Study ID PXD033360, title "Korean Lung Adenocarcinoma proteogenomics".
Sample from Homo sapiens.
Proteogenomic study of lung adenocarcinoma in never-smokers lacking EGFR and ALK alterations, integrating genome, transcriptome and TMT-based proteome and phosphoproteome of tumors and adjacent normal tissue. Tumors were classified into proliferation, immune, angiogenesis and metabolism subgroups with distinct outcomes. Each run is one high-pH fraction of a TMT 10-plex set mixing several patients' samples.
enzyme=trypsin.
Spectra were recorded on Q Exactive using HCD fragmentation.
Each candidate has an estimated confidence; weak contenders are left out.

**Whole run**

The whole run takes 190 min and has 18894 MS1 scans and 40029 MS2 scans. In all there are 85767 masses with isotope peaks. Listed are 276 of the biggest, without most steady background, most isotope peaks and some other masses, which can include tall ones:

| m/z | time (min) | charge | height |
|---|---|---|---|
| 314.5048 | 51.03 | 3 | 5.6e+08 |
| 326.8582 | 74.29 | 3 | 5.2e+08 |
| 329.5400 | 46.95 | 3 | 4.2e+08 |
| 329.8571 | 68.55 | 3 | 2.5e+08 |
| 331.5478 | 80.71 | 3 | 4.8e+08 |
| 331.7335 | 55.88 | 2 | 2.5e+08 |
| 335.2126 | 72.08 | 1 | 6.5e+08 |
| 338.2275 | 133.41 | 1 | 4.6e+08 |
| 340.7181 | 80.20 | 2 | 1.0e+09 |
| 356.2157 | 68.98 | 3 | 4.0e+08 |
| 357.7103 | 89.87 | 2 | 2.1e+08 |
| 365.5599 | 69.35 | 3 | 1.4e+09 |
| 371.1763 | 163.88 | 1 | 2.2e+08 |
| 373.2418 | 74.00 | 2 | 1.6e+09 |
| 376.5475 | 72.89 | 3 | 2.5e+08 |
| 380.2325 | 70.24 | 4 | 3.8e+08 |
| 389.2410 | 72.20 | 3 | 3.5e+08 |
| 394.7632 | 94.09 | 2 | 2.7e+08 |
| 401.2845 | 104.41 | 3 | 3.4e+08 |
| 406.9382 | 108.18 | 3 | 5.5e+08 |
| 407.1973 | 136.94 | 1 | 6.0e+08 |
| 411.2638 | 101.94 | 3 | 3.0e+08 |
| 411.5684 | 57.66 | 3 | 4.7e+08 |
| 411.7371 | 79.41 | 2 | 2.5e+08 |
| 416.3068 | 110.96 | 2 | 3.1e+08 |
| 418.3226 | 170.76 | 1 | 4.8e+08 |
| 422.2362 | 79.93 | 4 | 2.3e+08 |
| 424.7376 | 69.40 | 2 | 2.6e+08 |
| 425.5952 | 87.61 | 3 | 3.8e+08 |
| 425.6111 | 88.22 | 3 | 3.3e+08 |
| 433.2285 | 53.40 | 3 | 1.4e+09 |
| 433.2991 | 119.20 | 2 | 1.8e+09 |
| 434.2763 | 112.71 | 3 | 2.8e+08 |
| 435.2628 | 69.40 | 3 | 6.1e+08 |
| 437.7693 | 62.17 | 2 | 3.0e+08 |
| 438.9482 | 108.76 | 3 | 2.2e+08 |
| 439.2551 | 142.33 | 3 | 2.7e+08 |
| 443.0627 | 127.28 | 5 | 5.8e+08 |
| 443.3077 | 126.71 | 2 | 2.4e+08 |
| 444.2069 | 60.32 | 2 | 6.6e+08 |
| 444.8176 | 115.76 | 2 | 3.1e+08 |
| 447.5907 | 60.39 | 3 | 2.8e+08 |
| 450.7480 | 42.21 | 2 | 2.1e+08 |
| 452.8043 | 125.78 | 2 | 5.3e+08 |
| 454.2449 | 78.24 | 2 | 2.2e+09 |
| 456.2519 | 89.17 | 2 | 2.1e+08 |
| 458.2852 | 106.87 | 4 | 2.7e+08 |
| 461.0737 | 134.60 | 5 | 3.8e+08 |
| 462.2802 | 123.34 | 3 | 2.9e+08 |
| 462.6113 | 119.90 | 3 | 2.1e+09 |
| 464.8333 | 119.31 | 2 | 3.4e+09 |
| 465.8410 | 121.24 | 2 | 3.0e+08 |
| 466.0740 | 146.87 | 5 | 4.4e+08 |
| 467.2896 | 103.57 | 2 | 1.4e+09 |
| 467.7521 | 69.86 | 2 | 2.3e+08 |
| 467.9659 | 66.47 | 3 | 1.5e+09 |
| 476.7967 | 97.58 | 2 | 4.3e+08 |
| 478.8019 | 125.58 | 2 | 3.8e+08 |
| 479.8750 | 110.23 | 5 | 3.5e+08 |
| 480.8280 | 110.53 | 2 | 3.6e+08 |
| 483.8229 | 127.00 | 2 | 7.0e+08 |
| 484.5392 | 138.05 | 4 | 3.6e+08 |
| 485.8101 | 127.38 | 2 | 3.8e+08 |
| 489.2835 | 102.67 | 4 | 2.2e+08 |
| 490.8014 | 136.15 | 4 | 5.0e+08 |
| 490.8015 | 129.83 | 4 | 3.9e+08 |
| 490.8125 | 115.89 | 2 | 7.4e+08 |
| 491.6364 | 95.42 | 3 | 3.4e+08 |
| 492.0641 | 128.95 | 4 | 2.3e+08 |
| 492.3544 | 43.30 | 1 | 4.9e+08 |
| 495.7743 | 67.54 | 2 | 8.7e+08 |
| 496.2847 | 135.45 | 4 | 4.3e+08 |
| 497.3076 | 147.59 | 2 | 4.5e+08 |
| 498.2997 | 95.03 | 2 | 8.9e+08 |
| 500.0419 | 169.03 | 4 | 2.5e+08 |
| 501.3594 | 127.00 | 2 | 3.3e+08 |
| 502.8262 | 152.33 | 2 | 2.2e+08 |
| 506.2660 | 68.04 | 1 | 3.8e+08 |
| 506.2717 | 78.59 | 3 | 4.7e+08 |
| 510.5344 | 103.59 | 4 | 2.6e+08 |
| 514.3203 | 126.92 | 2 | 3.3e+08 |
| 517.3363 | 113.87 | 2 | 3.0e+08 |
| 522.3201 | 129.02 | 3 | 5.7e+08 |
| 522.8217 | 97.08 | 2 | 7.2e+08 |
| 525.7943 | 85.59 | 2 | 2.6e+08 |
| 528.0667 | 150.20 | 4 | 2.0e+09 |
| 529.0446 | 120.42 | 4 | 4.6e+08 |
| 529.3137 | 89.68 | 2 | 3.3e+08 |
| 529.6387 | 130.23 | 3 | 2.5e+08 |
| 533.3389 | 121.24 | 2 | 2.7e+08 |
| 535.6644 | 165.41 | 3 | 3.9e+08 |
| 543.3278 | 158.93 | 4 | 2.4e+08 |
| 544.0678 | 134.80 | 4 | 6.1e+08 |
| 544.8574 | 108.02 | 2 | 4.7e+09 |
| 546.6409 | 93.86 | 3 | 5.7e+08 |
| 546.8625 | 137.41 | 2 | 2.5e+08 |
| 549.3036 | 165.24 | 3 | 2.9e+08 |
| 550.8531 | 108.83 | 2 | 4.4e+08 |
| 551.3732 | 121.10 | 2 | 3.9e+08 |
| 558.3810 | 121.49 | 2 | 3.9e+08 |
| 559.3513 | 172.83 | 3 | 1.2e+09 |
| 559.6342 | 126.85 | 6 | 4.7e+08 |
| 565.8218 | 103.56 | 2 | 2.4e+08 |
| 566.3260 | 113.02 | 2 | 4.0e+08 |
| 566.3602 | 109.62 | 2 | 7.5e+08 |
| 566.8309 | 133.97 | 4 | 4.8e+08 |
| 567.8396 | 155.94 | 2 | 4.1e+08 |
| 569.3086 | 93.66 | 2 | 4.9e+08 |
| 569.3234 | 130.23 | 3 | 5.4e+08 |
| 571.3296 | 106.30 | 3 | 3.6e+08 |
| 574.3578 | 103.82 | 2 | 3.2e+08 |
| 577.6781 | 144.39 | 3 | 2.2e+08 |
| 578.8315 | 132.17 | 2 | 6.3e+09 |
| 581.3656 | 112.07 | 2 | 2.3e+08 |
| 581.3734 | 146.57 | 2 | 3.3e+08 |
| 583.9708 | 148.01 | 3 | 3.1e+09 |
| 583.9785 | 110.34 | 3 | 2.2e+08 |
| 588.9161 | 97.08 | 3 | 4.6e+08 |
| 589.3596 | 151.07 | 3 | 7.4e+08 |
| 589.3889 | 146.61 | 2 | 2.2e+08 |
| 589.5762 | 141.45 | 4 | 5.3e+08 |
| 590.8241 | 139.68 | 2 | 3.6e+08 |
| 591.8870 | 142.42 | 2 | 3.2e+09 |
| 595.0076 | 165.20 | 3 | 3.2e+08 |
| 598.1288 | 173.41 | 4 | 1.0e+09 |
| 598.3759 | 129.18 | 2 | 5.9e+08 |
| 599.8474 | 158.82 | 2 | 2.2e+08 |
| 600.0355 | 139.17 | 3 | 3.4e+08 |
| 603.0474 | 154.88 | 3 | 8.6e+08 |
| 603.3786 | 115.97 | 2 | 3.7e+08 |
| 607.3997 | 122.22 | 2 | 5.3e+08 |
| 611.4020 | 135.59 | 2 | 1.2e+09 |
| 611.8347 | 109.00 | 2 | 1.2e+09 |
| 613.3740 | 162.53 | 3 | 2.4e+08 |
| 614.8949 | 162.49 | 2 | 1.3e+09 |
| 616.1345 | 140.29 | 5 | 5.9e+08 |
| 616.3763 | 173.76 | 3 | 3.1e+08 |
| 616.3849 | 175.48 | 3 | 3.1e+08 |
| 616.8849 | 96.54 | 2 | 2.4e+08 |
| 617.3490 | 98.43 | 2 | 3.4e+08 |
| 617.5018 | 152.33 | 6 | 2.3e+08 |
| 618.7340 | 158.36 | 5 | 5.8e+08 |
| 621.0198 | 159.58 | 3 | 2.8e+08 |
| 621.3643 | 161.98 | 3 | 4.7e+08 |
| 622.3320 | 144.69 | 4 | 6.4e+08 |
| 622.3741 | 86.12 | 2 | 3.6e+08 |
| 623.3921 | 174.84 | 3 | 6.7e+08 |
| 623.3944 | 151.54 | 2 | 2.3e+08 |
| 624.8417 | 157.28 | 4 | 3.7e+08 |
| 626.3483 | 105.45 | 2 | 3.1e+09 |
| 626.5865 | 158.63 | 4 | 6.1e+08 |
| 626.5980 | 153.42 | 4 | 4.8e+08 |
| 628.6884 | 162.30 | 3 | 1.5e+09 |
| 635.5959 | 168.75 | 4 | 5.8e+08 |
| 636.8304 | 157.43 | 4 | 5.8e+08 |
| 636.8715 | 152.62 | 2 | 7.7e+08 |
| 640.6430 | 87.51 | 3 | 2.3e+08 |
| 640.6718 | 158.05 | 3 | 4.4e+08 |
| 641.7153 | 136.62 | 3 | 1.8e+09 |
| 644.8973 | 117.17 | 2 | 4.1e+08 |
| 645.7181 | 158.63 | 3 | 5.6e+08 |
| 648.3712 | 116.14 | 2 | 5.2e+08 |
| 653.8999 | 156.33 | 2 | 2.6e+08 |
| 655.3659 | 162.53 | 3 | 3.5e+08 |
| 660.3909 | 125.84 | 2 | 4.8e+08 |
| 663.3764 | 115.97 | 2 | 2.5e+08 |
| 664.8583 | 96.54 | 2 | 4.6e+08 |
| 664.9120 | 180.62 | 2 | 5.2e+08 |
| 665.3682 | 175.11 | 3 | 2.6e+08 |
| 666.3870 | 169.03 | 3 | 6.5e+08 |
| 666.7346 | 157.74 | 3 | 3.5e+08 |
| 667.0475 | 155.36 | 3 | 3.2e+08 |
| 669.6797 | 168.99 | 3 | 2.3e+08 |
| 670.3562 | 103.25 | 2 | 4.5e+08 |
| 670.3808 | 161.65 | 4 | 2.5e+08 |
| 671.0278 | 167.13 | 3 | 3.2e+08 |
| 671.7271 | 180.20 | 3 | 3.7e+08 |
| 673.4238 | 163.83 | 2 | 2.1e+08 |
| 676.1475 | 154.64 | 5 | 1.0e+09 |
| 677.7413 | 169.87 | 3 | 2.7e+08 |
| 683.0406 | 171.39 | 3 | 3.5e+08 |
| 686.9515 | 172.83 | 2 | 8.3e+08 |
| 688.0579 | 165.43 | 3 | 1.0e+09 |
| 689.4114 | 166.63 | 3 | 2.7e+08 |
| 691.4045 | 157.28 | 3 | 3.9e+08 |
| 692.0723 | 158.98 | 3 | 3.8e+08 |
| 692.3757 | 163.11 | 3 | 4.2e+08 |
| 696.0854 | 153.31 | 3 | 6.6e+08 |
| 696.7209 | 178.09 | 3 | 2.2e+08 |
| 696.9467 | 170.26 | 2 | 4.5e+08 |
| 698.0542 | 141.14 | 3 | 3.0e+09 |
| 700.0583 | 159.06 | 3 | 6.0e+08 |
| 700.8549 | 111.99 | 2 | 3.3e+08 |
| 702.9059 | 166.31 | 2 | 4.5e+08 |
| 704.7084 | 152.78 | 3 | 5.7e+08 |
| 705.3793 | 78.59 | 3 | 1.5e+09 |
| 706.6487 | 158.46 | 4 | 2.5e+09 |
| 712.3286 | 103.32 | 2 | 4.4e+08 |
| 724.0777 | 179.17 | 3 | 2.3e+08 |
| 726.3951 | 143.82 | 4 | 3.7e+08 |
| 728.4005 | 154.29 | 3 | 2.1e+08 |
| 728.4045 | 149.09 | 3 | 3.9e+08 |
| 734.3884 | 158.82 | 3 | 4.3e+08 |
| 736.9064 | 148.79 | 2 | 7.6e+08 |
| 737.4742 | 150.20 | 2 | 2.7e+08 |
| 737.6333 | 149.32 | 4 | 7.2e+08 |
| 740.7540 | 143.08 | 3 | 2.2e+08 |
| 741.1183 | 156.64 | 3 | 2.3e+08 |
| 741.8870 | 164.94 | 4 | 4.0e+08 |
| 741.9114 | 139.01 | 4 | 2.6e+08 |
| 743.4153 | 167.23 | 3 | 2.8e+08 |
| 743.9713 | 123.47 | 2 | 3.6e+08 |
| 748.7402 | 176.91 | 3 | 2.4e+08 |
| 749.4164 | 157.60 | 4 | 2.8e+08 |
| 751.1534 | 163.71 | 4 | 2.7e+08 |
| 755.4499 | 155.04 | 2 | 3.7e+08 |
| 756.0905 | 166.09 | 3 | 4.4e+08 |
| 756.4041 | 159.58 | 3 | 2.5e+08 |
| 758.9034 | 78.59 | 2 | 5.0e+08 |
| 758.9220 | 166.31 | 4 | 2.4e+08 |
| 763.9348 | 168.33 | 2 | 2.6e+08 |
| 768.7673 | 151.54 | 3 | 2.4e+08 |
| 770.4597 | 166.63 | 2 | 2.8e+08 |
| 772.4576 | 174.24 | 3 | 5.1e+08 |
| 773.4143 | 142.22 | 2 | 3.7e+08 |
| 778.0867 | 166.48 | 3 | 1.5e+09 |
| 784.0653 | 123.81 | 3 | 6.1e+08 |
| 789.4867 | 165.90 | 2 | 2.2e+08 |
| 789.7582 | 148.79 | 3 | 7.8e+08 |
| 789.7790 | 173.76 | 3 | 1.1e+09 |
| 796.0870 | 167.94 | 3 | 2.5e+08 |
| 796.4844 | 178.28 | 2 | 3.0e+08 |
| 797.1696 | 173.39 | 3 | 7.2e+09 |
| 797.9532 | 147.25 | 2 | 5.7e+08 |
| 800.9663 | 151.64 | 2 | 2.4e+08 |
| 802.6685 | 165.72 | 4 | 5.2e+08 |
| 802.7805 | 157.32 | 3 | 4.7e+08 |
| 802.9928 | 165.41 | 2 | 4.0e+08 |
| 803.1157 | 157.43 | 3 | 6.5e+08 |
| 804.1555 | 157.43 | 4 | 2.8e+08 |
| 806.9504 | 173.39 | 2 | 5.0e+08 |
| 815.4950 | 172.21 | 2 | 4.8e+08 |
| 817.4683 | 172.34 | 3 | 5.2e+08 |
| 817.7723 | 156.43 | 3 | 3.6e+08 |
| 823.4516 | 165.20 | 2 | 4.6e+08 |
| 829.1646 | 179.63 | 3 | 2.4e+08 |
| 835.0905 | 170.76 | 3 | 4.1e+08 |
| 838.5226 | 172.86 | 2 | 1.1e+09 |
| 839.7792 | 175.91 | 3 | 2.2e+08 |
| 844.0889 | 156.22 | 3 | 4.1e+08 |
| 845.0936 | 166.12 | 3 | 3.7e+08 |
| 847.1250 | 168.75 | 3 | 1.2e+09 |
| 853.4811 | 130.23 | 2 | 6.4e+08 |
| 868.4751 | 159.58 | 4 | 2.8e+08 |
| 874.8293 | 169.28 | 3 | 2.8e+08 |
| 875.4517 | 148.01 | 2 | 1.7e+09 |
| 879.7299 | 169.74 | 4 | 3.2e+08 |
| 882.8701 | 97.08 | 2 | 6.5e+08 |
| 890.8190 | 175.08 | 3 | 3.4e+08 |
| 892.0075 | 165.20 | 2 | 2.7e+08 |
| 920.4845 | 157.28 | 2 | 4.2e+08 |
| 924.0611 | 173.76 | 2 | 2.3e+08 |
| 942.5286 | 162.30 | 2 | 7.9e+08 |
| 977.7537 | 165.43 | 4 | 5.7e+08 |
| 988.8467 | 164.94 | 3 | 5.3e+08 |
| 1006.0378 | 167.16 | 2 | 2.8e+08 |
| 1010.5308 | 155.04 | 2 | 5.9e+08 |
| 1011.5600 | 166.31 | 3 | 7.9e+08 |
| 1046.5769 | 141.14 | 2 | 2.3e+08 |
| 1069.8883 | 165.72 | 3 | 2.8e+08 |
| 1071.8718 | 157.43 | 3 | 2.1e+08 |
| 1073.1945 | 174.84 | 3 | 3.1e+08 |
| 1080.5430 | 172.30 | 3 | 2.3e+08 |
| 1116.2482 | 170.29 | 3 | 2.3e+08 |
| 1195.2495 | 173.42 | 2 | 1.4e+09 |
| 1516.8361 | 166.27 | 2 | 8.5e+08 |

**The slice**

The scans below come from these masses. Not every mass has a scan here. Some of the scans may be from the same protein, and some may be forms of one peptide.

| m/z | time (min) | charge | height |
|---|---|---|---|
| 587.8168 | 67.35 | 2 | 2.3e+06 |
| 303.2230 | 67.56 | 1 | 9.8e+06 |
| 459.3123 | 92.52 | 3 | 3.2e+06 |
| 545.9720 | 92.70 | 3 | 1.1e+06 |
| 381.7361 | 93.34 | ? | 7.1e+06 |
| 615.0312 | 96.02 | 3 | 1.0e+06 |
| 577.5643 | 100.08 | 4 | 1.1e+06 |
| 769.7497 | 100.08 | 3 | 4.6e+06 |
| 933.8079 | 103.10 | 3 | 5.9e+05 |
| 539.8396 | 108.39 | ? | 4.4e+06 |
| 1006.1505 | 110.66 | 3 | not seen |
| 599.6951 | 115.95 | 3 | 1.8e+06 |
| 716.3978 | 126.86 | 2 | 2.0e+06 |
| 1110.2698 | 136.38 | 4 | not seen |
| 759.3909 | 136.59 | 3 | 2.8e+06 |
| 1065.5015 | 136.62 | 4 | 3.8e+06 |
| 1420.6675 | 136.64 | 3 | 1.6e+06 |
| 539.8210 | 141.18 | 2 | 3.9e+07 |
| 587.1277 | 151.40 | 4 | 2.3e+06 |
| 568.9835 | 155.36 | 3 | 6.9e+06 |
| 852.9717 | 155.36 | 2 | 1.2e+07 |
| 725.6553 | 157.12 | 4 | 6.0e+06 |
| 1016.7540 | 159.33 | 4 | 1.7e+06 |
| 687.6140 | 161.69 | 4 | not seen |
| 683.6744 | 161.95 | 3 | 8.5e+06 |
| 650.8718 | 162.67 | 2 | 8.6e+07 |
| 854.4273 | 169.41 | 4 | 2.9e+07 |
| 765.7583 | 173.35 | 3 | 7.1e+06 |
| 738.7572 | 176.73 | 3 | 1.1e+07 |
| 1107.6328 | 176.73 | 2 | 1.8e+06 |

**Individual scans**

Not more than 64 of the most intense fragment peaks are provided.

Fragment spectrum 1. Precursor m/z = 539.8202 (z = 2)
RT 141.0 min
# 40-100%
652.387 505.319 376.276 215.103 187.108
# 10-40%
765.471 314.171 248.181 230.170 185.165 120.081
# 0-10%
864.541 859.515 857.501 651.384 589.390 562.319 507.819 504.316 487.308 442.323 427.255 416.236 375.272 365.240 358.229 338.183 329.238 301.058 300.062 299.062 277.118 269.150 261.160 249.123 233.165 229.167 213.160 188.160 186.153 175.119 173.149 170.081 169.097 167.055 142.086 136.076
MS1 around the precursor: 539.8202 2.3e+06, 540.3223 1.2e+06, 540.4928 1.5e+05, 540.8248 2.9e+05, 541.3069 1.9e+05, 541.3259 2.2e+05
Proposed sequence: DVVLFEK(tmt)
Probability correct: 0.98
Labelled peaks: 215.103 [b2], 187.108 [a2], 652.387 [y3], 505.319 [y2], 376.276 [y1], 765.471 [y4], 314.171 [b3], 230.170 [whole tag], 185.165 [int(VL-CO)], 120.081 [imm. F], 233.165 [int(LF-CO)], 213.160 [int(VL)], 487.308 [y2-H2O], 864.541 [y5], 249.123 [int(FE-CO)], 277.118 [int(FE)], 261.160 [int(LF)], 427.255 [b4]

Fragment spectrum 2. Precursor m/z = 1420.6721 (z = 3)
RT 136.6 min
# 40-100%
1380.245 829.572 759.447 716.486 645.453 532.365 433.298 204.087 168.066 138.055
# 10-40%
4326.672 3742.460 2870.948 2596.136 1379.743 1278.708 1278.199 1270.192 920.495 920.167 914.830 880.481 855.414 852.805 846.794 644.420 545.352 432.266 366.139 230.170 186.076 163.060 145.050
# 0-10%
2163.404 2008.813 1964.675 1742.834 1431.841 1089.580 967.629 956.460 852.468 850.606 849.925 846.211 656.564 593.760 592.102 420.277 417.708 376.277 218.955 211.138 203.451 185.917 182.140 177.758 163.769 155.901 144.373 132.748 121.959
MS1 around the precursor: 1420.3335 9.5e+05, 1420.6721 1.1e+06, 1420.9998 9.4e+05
Proposed sequence: none found

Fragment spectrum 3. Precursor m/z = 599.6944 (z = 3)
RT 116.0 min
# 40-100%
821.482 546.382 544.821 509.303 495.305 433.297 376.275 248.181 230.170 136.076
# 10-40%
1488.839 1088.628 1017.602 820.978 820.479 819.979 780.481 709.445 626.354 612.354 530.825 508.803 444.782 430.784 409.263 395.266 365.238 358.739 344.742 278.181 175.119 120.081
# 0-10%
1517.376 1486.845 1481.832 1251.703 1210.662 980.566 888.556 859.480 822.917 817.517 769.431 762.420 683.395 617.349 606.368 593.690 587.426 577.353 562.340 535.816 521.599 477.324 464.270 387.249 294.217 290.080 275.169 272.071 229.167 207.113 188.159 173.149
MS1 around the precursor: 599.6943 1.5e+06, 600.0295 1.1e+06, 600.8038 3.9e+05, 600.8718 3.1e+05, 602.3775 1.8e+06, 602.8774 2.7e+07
Proposed sequence: (tmt)-K(tmt)ETAEAYLGK(tmt)
Probability correct: 0.99
Labelled peaks: 230.170 [whole tag], 433.297 [y2], 509.303 [b5^2+], 544.821 [b6^2+], 546.382 [y3], 376.275 [y1], 136.076 [imm. Y], 780.481 [y5], 409.263 [b3^2+], 444.782 [b4^2+], 626.354 [b7^2+], 1088.628 [b6], 358.739 [b2^2+], 709.445 [y4], 1017.602 [b5], 294.217 [b1^2+], 1251.703 [b7], 593.690 [p-H2O^3+], 587.426 [b1], 888.556 [b4], 980.566 [y7], 817.517 [b3], 1210.662 [y9], 535.816 [b6-H2O^2+], 617.349 [b7-H2O^2+]

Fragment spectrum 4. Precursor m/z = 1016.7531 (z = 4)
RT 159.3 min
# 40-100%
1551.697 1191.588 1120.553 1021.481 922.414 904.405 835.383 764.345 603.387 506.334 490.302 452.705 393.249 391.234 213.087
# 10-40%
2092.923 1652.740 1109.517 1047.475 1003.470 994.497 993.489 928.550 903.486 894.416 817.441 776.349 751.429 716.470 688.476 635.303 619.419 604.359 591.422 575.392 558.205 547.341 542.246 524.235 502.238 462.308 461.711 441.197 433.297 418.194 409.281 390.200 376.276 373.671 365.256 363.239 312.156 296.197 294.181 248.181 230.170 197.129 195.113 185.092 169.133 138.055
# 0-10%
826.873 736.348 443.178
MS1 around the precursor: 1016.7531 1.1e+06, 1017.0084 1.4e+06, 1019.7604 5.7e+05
Proposed sequence: (tmt)-C(cam)SGTEASVVAPPPVVLLPDVETPSEEDC(cam)M(ox)FGNGK(tmt) picked at isotope +1
Probability correct: 0.65
Could also be: something unlisted (confidence 0.35)
Labelled peaks: 1191.588 [b10], 922.414 [b7], 904.405 [b7-H2O], 1120.553 [b9], 1021.481 [b8], 490.302 [int(PPPVV)], 391.234 [int(PPPV)], 1551.697 [y12-CH4SO], 764.345 [b5], 393.249 [int(PPVV)], 603.387 [int(PPPVVL)], 506.334 [int(PPVVL)], 835.383 [b6], 1003.470 [b8-H2O], 994.497 [y7-CH4SO], 312.156 [int(PDV)], 230.170 [whole tag], 296.197 [int(PVV)], 294.181 [int(PPV)], 619.419 [int(PPVVLL)], 409.281 [int(PVVL)], 441.197 [int(PDVE)], 433.297 [y2], 635.303 [b4], 547.341 [y3], 376.276 [y1], 993.489 [a8], 558.205 [int(PSEED)], 2092.923 [y17-CH4SO], 751.429 [y5], 390.200 [b1], 542.246 [int(PDVET)], 1652.740 [y13-CH4SO], 604.359 [y4], 894.416 [a7], 736.348 [a5], 443.178 [int(PSEE)]

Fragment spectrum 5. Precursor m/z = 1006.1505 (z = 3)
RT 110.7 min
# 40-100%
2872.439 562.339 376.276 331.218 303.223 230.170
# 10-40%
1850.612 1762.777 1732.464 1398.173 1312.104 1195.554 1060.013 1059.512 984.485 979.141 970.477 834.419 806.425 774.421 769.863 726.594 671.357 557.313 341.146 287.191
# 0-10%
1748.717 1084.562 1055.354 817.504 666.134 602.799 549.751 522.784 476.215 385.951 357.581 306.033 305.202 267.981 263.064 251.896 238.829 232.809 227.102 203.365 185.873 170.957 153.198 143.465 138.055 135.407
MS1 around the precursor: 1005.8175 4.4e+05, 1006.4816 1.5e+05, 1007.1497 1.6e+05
Proposed sequence: (tmt)-TPENYPNAGLTM(ox)NYC(cam)RNPDADK(tmt) picked at isotope +1
Probability correct: 0.75
Could also be: (tmt)-TPENYP(ox)NAGLTMNYC(cam)RNPDADK(tmt) picked at isotope +1 (confidence 0.15)
Labelled peaks for the first candidate: 331.218 [b1], 230.170 [whole tag], 376.276 [y1], 562.339 [y3], 303.223 [a1], 774.421 [y5], 984.485 [p-CH4SO^3+], 834.419 [b5], 806.425 [a5], 341.146 [int(PEN)], 671.357 [b4], 557.313 [b3], 602.799 [y8^2+], 476.215 [int(LTM(ox)N)], 522.784 [y7^2+]

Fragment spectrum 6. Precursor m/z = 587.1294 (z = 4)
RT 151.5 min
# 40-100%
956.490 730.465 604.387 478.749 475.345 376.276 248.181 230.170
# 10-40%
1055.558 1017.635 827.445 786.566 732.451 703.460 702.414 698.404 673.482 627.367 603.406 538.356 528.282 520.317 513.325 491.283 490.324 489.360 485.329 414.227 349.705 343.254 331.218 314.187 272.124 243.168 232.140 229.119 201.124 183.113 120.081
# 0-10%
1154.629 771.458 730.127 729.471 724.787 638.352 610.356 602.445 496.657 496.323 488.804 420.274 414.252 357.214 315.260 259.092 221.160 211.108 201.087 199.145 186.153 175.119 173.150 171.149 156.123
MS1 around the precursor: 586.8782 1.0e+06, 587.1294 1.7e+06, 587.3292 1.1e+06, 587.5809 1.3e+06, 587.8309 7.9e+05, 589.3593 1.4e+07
Proposed sequence: (tmt)-LFLEPTRK(tmt)DIALLK(tmt) picked at isotope +1
Probability correct: 0.99
Labelled peaks: 376.276 [y1], 230.170 [whole tag], 520.317 [b9^3+], 732.451 [b4], 489.360 [y2], 490.324 [b2], 538.356 [y10^3+], 120.081 [imm. F], 343.254 [b1], 786.566 [y5], 603.406 [b3], 673.482 [y4], 602.445 [y3], 315.260 [a1], 771.458 [b9-NH3^2+]

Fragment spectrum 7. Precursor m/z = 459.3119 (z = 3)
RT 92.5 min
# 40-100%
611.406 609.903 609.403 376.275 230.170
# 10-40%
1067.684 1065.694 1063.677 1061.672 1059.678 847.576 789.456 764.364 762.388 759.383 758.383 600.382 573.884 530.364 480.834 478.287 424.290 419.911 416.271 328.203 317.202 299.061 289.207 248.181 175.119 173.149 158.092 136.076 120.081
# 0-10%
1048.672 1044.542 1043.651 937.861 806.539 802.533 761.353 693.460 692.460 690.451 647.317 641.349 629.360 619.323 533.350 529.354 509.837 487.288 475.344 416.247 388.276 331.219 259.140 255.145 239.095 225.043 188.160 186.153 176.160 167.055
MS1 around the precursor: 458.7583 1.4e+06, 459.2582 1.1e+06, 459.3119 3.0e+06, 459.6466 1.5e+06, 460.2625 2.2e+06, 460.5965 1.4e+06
Proposed sequence: (tmt)-SVLGGK(tmt)K(tmt)
Probability correct: 0.90
Labelled peaks: 230.170 [whole tag], 376.275 [y1], 416.271 [b2], 480.834 [y5^2+], 317.202 [b1], 424.290 [y4^2+], 530.364 [y6^2+], 847.576 [y4], 289.207 [a1], 529.354 [b3], 388.276 [a2]

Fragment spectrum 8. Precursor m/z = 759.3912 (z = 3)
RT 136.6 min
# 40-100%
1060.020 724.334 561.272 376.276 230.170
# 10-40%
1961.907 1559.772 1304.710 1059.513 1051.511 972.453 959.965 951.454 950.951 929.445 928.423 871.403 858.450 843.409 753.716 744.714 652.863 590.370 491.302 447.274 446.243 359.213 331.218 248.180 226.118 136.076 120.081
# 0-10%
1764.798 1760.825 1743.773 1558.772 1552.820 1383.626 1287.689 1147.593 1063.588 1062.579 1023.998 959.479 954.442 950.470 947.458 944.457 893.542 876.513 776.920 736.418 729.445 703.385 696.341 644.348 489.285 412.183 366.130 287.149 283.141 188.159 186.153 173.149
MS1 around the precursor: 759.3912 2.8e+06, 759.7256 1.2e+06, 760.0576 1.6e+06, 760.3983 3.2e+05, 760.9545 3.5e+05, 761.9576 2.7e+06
Proposed sequence: (tmt)-ESDYFTPQGEFRVDK(tmt)
Probability correct: 0.99
Labelled peaks: 561.272 [b3], 230.170 [whole tag], 376.276 [y1], 724.334 [b4], 871.403 [b5], 972.453 [b6], 447.274 [y5^2+], 858.450 [y12^2+], 359.213 [b1], 1304.710 [y9], 652.863 [y9^2+], 120.081 [imm. F], 590.370 [y3], 331.218 [a1], 491.302 [y2], 136.076 [imm. Y], 843.409 [a5], 951.454 [b14^2+ isotope], 226.118 [int(PQ)], 753.716 [p-NH3^3+], 950.951 [b14^2+], 446.243 [b2], 954.442 [b6-H2O], 944.457 [a6], 283.141 [int(PQG)], 959.479 [y14^2+], 696.341 [a4], 703.385 [y10^2+], 1287.689 [y9-NH3], 644.348 [y9-NH3^2+], 729.445 [y4-NH3], 412.183 [int(YFT)], 1383.626 [b10], 776.920 [y11^2+], 1552.820 [y11], 876.513 [y5-NH3], 893.542 [y5], 1063.588 [y7-NH3 isotope], 1062.579 [y7-NH3], 950.470 [y14-H2O^2+], 366.130 [int(SDY)]

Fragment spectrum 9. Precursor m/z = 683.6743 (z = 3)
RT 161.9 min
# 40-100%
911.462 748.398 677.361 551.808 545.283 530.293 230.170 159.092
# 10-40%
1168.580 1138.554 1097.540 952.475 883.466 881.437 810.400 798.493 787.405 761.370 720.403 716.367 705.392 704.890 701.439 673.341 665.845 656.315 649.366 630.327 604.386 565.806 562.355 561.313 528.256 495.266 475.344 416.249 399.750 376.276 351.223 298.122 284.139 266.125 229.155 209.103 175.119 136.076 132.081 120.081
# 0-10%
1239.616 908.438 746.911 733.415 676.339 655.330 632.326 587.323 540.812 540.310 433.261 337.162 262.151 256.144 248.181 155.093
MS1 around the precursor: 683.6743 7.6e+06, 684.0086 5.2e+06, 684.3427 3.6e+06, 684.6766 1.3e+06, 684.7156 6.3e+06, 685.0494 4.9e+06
Proposed sequence: (tmt)-WNFAYWAAHQPWSR
Probability correct: 0.99
Labelled peaks: 159.092 [imm. W], 748.398 [b4], 545.283 [y4], 911.462 [b5], 677.361 [b3], 530.293 [b2], 230.170 [whole tag], 136.076 [imm. Y], 952.475 [y8], 120.081 [imm. F], 810.400 [y6], 881.437 [y7], 175.119 [y1], 649.366 [a3], 883.466 [a5], 266.125 [int(HQ)], 673.341 [y5], 284.139 [int(PW)], 1138.554 [y9], 720.403 [a4], 1168.580 [b7], 209.103 [int(AH)], 656.315 [y5-NH3], 416.249 [b1], 528.256 [y4-NH3], 1097.540 [b6], 337.162 [int(AHQ)], 1239.616 [b8], 655.330 [y5-H2O], 256.144 [int(PW-CO)], 262.151 [y2]

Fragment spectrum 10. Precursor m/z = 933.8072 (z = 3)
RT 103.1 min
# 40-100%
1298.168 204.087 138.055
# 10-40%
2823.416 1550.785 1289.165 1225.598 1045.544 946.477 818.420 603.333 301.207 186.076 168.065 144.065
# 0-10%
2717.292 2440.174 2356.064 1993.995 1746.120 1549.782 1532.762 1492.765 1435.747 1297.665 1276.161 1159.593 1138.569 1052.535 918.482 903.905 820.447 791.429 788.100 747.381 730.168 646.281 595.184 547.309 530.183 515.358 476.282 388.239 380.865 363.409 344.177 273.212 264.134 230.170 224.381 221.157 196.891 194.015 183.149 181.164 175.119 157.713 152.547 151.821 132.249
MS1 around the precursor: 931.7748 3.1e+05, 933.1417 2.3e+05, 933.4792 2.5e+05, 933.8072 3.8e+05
Proposed sequence: no peptide assigned

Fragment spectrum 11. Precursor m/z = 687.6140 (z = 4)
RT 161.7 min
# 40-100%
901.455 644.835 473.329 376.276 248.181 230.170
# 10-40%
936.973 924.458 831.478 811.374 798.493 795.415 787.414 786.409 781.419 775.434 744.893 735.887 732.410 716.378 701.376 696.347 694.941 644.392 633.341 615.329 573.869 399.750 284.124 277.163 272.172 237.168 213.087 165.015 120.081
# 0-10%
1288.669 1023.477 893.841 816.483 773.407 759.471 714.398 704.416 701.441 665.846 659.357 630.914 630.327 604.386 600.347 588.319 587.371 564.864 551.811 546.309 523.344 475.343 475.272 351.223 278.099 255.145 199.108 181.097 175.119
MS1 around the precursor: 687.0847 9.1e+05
Proposed sequence: no confident match

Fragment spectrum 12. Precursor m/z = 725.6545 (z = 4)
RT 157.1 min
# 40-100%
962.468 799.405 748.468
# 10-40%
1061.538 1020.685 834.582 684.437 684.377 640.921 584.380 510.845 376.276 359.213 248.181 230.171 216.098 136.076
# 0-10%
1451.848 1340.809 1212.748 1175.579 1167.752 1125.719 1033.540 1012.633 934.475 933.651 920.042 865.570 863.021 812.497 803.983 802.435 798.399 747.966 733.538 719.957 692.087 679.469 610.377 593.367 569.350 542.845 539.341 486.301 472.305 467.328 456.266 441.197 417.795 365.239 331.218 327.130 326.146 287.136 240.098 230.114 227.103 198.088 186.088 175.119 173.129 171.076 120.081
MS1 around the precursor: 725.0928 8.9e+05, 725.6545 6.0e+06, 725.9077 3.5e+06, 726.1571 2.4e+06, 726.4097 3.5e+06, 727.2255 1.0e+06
Proposed sequence: (tmt)-EPLDDYVNTQGASLFSVTK(tmt)K(tmt)
Probability correct: 0.99
Labelled peaks: 799.405 [b5], 962.468 [b6], 748.468 [y10^2+], 136.076 [imm. Y], 230.171 [whole tag], 584.380 [y6^2+], 359.213 [b1], 376.276 [y1], 510.845 [y5^2+], 684.437 [y8^2+], 1061.538 [b7], 684.377 [b4], 1020.685 [y5], 216.098 [int(NT)], 640.921 [y7^2+], 834.582 [y3], 803.983 [y11-NH3^2+], 934.475 [a6], 1167.752 [y6], 569.350 [b3], 719.957 [y9^2+], 417.795 [y3^2+], 120.081 [imm. F], 1175.579 [b8], 812.497 [y11^2+], 1033.540 [a7], 920.042 [y13^2+], 198.088 [int(NT-H2O)], 331.218 [a1], 467.328 [y4^2+], 456.266 [b2], 863.021 [y12^2+], 733.538 [y2], 441.197 [int(PLDD)], 186.088 [int(QG)], 933.651 [y4], 230.114 [int(TQ)], 287.136 [int(TQG)]

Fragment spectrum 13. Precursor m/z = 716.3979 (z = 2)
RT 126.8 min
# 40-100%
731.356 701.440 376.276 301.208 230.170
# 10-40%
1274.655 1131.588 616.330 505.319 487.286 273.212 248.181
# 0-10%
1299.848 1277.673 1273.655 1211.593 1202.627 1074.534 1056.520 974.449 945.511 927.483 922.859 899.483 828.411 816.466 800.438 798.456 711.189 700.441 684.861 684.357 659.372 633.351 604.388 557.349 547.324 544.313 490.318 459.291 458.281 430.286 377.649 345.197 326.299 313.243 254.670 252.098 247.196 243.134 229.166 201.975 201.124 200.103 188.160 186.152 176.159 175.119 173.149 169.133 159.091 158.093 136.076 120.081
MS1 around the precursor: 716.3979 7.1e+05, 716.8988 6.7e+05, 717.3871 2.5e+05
Proposed sequence: (tmt)-AWEDPVEK(tmt)
Probability correct: 0.99
Labelled peaks: 230.170 [whole tag], 701.440 [y4], 731.356 [b4], 376.276 [y1], 301.208 [b1], 273.212 [a1], 616.330 [b3], 505.319 [y2], 487.286 [b2], 1131.588 [y7], 816.466 [y5], 459.291 [a2], 927.483 [b6], 604.388 [y3], 1056.520 [b7], 828.411 [b5], 159.091 [imm. W], 899.483 [a6], 945.511 [y6], 798.456 [y5-H2O]

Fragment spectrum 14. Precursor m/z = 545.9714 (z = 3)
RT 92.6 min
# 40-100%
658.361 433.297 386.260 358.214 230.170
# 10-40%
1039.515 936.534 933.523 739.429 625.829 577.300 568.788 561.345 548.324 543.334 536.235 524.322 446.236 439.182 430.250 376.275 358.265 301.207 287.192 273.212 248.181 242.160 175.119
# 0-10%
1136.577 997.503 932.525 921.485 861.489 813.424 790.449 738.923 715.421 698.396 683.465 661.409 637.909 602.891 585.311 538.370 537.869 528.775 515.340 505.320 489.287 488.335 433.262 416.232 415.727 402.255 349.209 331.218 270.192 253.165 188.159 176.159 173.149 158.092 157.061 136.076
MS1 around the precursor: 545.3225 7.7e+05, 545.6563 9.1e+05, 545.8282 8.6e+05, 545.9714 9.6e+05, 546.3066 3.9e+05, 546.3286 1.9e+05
Proposed sequence: (tmt)-GVPPPEDLRSPSR
Probability correct: 0.99
Labelled peaks: 230.170 [whole tag], 358.214 [y6^2+], 386.260 [b2], 358.265 [a2], 536.235 [int(PPPED)], 287.192 [b1], 175.119 [y1], 439.182 [int(PPED)], 446.236 [y4], 625.829 [y11^2+], 1039.515 [y9-NH3], 577.300 [y10^2+], 568.788 [y10-NH3^2+], 698.396 [y6-NH3], 528.775 [y9^2+], 349.209 [y6-H2O^2+], 813.424 [y7-NH3], 1136.577 [y10-NH3], 715.421 [y6], 158.092 [y1-NH3], 585.311 [y5-NH3], 415.727 [y7^2+], 921.485 [b7]

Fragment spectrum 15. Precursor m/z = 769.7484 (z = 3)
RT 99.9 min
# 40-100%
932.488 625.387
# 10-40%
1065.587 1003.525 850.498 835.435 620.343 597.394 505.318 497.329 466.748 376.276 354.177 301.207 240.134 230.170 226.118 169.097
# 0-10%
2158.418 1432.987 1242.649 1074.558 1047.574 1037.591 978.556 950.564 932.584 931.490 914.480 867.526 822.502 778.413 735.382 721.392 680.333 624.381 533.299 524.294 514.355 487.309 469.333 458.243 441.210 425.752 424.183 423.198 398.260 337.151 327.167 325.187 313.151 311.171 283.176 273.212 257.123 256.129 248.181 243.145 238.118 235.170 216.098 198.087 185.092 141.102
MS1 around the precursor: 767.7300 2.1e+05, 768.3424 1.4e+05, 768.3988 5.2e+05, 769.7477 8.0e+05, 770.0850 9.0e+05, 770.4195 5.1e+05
Proposed sequence: (tmt)-APVQPQQSPAAAPGGTDEK(tmt)
Probability correct: 0.99
Labelled peaks: 625.387 [b4], 932.488 [y7], 505.318 [y2], 497.329 [b3], 301.207 [b1], 226.118 [int(QP)], 240.134 [int(PAA)], 230.170 [whole tag], 376.276 [y1], 835.435 [y6], 466.748 [y7^2+], 850.498 [b6], 354.177 [int(QPQ)], 1065.587 [b8], 169.097 [int(PA)], 597.394 [a4], 620.343 [y3], 1003.525 [y8], 978.556 [b7], 914.480 [y7-H2O], 778.413 [y5], 441.210 [int(PQQS)], 311.171 [int(PAAA)], 469.333 [a3], 325.187 [int(PVQ)], 1242.649 [y11], 273.212 [a1], 141.102 [int(PA-CO)], 256.129 [int(SPA)], 198.087 [int(QS-H2O)], 398.260 [b2], 822.502 [a6], 1037.591 [a8], 327.167 [int(SPAA)], 487.309 [y2-H2O], 1074.558 [y9], 185.092 [int(SP)], 721.392 [y4], 216.098 [int(QS)], 1047.574 [b8-H2O], 313.151 [int(QSP)], 257.123 [int(QQ)], 238.118 [int(SPA-H2O)], 950.564 [a7]

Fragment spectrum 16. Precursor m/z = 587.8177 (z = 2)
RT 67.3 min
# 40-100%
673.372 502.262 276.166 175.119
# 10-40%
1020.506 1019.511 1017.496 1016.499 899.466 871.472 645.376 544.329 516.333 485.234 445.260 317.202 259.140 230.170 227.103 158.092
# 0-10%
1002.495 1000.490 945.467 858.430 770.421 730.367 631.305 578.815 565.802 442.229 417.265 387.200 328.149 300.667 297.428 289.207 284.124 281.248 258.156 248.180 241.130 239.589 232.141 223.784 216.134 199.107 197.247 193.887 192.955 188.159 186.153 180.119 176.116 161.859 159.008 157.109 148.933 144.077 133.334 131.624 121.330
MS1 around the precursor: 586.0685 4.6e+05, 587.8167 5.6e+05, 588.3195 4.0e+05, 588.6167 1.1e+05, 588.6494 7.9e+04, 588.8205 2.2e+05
Proposed sequence: (tmt)-SQVEPETR
Probability correct: 0.99
Labelled peaks: 276.166 [y2], 502.262 [y4], 673.372 [b4], 175.119 [y1], 230.170 [whole tag], 544.329 [b3], 445.260 [b2], 899.466 [b6], 485.234 [y4-NH3], 516.333 [a3], 317.202 [b1], 259.140 [y2-NH3], 158.092 [y1-NH3], 871.472 [a6], 645.376 [a4], 227.103 [int(EP)], 858.430 [y7], 289.207 [a1], 730.367 [y6], 417.265 [a2], 328.149 [int(PET)], 578.815 [p-H2O^2+], 631.305 [y5], 770.421 [b5], 199.107 [int(EP-CO)], 258.156 [y2-H2O], 387.200 [y3-H2O], 157.109 [y1-H2O]

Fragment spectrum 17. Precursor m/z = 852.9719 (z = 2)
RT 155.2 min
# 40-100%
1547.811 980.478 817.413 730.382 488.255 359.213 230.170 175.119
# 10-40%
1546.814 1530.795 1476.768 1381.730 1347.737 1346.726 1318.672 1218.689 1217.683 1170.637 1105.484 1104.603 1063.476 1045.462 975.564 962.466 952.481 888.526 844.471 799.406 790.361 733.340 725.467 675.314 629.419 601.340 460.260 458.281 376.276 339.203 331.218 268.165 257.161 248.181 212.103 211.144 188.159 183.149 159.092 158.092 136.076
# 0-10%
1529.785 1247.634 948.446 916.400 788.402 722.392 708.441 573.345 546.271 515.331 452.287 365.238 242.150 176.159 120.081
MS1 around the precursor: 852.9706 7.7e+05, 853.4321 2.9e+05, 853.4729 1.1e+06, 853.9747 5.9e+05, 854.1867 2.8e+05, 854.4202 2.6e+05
Proposed sequence: (tmt)-EELESYPLGAIVR
Probability correct: 0.99
Labelled peaks: 230.170 [whole tag], 175.119 [y1], 488.255 [b2], 980.478 [b6], 359.213 [b1], 817.413 [b5], 730.382 [b4], 331.218 [a1], 975.564 [y9], 725.467 [y7], 268.165 [int(PLG)], 136.076 [imm. Y], 601.340 [b3], 339.203 [int(PLGA)], 1218.689 [y11 isotope], 962.466 [b6-H2O], 1347.737 [y12 isotope], 799.406 [b5-H2O], 460.260 [a2], 1104.603 [y10], 952.481 [a6], 1217.683 [y11], 257.161 [y2-NH3], 183.149 [int(PL-CO)], 1318.672 [b10], 1346.726 [y12], 158.092 [y1-NH3], 888.526 [y8], 211.144 [int(PL)], 452.287 [int(PLGAI)], 708.441 [y7-NH3], 573.345 [a3], 515.331 [y5], 1247.634 [b9], 242.150 [int(LGA)]

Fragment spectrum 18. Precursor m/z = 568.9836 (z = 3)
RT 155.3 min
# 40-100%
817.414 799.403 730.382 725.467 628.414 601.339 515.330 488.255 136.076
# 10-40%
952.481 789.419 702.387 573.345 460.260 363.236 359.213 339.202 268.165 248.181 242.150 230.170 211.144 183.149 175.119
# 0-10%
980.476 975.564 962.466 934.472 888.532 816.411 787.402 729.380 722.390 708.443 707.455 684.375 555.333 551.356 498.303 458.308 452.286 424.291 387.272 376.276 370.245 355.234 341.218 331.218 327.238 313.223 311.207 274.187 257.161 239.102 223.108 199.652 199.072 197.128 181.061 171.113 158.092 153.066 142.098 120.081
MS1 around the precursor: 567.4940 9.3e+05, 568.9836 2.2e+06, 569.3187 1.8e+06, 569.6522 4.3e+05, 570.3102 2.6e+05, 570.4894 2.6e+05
The same neutral mass as scan 17, at another charge and at about the same time. Recurring here: scan 17's b4, b5, b6, y1, y5, y7, y8 and y9.
Proposed sequence: (tmt)-EELESYPLGAIVR
Probability correct: 0.99
Labelled peaks: 136.076 [imm. Y], 725.467 [y7], 515.330 [y5], 730.382 [b4], 799.403 [b5-H2O], 488.255 [b2], 817.414 [b5], 628.414 [y6], 601.339 [b3], 183.149 [int(PL-CO)], 175.119 [y1], 230.170 [whole tag], 359.213 [b1], 339.202 [int(PLGA)], 242.150 [int(LGA)], 789.419 [a5], 702.387 [a4], 211.144 [int(PL)], 952.481 [a6], 268.165 [int(PLG)], 460.260 [a2], 363.236 [y7^2+], 573.345 [a3], 257.161 [y2-NH3], 980.476 [b6], 452.286 [int(PLGAI)], 962.466 [b6-H2O], 331.218 [a1], 458.308 [y4], 158.092 [y1-NH3], 387.272 [y3], 708.443 [y7-NH3], 370.245 [y3-NH3], 274.187 [y2], 341.218 [int(GAIV)], 975.564 [y9], 171.113 [int(LG)], 498.303 [y5-NH3], 355.234 [int(LGAI)], 551.356 [int(PLGAIV)], 888.532 [y8]

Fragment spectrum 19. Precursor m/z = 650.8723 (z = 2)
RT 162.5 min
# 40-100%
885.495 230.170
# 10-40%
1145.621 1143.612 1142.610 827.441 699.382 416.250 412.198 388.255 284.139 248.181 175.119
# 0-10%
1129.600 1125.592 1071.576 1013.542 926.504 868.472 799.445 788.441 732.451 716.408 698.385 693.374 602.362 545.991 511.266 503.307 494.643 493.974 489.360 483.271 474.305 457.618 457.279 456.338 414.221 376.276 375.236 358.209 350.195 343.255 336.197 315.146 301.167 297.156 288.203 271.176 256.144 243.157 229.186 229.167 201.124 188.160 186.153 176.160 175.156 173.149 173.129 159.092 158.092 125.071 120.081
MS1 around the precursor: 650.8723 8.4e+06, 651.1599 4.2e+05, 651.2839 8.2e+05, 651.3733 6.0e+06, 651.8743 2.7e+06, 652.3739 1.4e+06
Proposed sequence: (tmt)-WPWQVSLR
Probability correct: 0.99
Labelled peaks: 230.170 [whole tag], 885.495 [y7], 416.250 [b1], 412.198 [int(PWQ)], 388.255 [a1], 175.119 [y1], 827.441 [b4], 699.382 [b3], 159.092 [imm. W], 511.266 [int(PWQV)], 788.441 [y6], 868.472 [y7-NH3], 158.092 [y1-NH3], 602.362 [y5], 474.305 [y4], 271.176 [y2-NH3], 358.209 [y3-NH3], 288.203 [y2], 375.236 [y3], 1013.542 [b6], 926.504 [b5], 799.445 [a4], 457.279 [y4-NH3]

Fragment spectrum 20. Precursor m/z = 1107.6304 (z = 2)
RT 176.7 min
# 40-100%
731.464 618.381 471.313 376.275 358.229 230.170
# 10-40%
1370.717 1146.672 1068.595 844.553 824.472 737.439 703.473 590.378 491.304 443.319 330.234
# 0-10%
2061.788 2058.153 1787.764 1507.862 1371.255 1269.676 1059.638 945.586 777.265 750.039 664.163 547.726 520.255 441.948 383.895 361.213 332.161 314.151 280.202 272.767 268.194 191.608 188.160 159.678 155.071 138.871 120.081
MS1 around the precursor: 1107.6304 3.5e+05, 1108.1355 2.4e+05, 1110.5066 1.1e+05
Proposed sequence: (tmt)-QLFLITNSPFSFVDK(tmt)
Probability correct: 0.99
Labelled peaks: 230.170 [whole tag], 376.275 [y1], 618.381 [b3], 358.229 [b1], 471.313 [b2], 731.464 [b4], 844.553 [b5], 1068.595 [y7], 491.304 [y2], 330.234 [a1], 590.378 [y3], 824.472 [y5], 1370.717 [y10], 1146.672 [b8], 737.439 [y4], 703.473 [a4], 443.319 [a2], 1059.638 [b7], 1269.676 [y9], 332.161 [int(SPF)], 314.151 [int(SPF-H2O)], 120.081 [imm. F]

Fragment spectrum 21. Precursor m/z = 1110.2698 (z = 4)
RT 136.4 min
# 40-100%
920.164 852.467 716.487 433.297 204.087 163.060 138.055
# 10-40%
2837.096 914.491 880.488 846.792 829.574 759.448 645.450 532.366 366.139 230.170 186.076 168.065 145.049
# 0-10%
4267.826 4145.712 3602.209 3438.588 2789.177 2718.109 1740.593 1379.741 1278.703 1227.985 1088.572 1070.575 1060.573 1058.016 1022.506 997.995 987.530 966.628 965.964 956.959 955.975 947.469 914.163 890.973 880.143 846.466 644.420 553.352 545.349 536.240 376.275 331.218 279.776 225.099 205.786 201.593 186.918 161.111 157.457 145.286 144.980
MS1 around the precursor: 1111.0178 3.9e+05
Proposed sequence: (tmt)-TTLVDNNTWNNSHIALVGK(tmt) plus an N-glycan near 1882 Da; its composition is open, taking the precursor as the M+1 isotope peak
Probability correct: 0.90
Labelled peaks: 204.087 [oxonium HexNAc], 716.487 [y5], 138.055 [oxonium HexNAc fragment], 433.297 [y2], 920.164 [Y1^3+], 852.467 [Y0^3+], 532.366 [y3], 168.065 [oxonium HexNAc-2H2O], 829.574 [y6], 645.450 [y4], 759.448 [b5], 186.076 [oxonium HexNAc-H2O], 230.170 [whole tag], 366.139 [oxonium HexHexNAc], 545.349 [b3], 966.628 [y7], 987.530 [b7], 947.469 [b15-NH3^2+], 1379.741 [Y1^2+], 644.420 [b4], 331.218 [b1], 1070.575 [b8-H2O], 1088.572 [b8], 955.975 [b15^2+], 376.275 [y1], 225.099 [int(SH)]

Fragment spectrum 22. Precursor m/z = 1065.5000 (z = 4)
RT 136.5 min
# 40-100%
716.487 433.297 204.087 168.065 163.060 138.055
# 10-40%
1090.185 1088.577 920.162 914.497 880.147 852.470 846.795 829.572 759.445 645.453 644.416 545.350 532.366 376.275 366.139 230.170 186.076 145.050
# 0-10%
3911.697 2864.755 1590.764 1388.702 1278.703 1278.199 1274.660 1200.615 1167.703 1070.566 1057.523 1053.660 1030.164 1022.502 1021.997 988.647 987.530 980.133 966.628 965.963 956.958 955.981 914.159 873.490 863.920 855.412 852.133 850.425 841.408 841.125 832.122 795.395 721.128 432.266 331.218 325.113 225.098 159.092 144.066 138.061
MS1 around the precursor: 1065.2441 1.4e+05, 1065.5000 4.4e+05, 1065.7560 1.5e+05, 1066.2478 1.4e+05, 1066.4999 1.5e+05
Proposed sequence: unknown

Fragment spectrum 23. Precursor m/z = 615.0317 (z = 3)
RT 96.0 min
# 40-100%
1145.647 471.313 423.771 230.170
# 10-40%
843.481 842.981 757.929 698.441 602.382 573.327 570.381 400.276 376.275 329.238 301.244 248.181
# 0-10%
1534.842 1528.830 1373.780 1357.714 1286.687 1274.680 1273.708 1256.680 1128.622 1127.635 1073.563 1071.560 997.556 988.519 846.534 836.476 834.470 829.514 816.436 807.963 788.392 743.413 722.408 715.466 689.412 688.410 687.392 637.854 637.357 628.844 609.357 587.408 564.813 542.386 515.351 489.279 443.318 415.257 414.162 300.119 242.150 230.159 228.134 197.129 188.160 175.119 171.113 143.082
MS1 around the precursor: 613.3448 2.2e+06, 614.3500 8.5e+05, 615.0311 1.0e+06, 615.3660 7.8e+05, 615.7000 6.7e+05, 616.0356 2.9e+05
Proposed sequence: (tmt)-VAAVQPSDNISRK(tmt)
Probability correct: 0.99
Labelled peaks: 230.170 [whole tag], 423.771 [y5^2+], 471.313 [b3], 1145.647 [y8], 570.381 [b4], 698.441 [b5], 376.275 [y1], 329.238 [b1], 400.276 [b2], 301.244 [a1], 757.929 [y12^2+], 602.382 [y3-NH3], 573.327 [y8^2+], 609.357 [p-NH3^3+], 628.844 [y9-NH3^2+], 1128.622 [y8-NH3], 228.134 [int(VQ)], 722.408 [y11^2+], 997.556 [b8], 846.534 [y5], 542.386 [a4], 1256.680 [y9-NH3], 414.162 [int(PSDN)], 242.150 [int(AAV)], 1273.708 [y9], 171.113 [int(AV)], 300.119 [int(PSD)], 564.813 [y8-NH3^2+], 715.466 [y4-NH3], 1127.635 [y8-H2O], 515.351 [y2-NH3], 829.514 [y5-NH3], 443.318 [a3], 415.257 [y5-NH3^2+], 143.082 [int(AA)], 637.357 [y9^2+]

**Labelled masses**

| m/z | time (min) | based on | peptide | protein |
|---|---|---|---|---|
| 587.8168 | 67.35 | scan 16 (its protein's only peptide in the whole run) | (tmt)-SQVEPETR | CPN1 (rests on one peptide) |
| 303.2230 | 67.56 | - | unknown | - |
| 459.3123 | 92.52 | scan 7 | (tmt)-SVLGGK(tmt)K(tmt) | MYLK |
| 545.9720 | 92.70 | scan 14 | (tmt)-GVPPPEDLRSPSR | PLEKHA6 |
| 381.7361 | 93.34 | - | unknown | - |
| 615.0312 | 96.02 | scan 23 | (tmt)-VAAVQPSDNISRK(tmt) | PLEKHA6 |
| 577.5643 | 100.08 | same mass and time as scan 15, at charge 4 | (tmt)-APVQPQQSPAAAPGGTDEK(tmt) | PSMD2 |
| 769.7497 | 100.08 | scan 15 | (tmt)-APVQPQQSPAAAPGGTDEK(tmt) | PSMD2 |
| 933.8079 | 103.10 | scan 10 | unknown | - |
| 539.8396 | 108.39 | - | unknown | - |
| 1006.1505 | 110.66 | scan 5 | (tmt)-TPENYPNAGLTM(ox)NYC(cam)RNPDADK(tmt) picked at isotope +1 (site uncertain) | PLG |
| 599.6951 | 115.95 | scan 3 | (tmt)-K(tmt)ETAEAYLGK(tmt) | HSPA5 |
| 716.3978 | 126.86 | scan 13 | (tmt)-AWEDPVEK(tmt) | EPS8L1 |
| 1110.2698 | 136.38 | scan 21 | (tmt)-TTLVDNNTWNNSHIALVGK(tmt) carrying about 1882 Da of N-glycan of unsettled composition, taking the precursor as the M+1 isotope peak | STT3B |
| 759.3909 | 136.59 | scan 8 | (tmt)-ESDYFTPQGEFRVDK(tmt) | STT3B |
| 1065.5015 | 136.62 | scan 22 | unknown | - |
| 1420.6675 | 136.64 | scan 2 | unknown | - |
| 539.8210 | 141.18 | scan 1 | DVVLFEK(tmt) | PLG (or a close relative) |
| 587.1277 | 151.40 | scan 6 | (tmt)-LFLEPTRK(tmt)DIALLK(tmt) picked at isotope +1 | PLG |
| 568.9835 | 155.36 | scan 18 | (tmt)-EELESYPLGAIVR | EPS8L1 |
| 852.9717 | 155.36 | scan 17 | (tmt)-EELESYPLGAIVR | EPS8L1 |
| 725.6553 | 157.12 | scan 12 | (tmt)-EPLDDYVNTQGASLFSVTK(tmt)K(tmt) | PLG |
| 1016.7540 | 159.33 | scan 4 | (tmt)-C(cam)SGTEASVVAPPPVVLLPDVETPSEEDC(cam)M(ox)FGNGK(tmt) picked at isotope +1 (uncertain) | PLG, if the peptide is right |
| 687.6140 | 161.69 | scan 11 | unknown | - |
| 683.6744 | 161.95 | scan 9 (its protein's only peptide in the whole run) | (tmt)-WNFAYWAAHQPWSR | PRG2 (rests on one peptide) |
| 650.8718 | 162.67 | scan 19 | (tmt)-WPWQVSLR | PLG (or a close relative) |
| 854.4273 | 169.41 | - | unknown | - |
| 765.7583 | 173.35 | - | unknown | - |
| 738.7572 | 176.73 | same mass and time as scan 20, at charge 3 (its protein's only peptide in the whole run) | (tmt)-QLFLITNSPFSFVDK(tmt) | NT5DC2 (rests on one peptide) |
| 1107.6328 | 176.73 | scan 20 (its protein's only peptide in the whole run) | (tmt)-QLFLITNSPFSFVDK(tmt) | NT5DC2 (rests on one peptide) |

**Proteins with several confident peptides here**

- Scans 1, 5, 6, 12 and 19: 5 peptides of Plasminogen (PLG, P00747). These scans cover residues 20-39, 90-96, 412-433, 592-599 and 657-670 of its 810 residues. 2 of the peptides could also come from a close relative. Scan 4 may belong here too.
- Scans 8 and 21: 2 peptides of Dolichyl-diphosphooligosaccharide--protein glycosyltransferase subunit STT3B (STT3B, Q8TCJ2). These scans cover residues 618-636 and 692-706 of its 826 residues.
- Scans 13, 17 and 18: 2 peptides of Epidermal growth factor receptor kinase substrate 8-like protein 1 (EPS8L1, Q8TE68). These scans cover residues 94-106 and 435-442 of its 723 residues.
- Scans 14 and 23: 2 peptides of Pleckstrin homology domain-containing family A member 6 (PLEKHA6, Q9Y2H5). These scans cover residues 111-123 and 327-339 of its 1048 residues.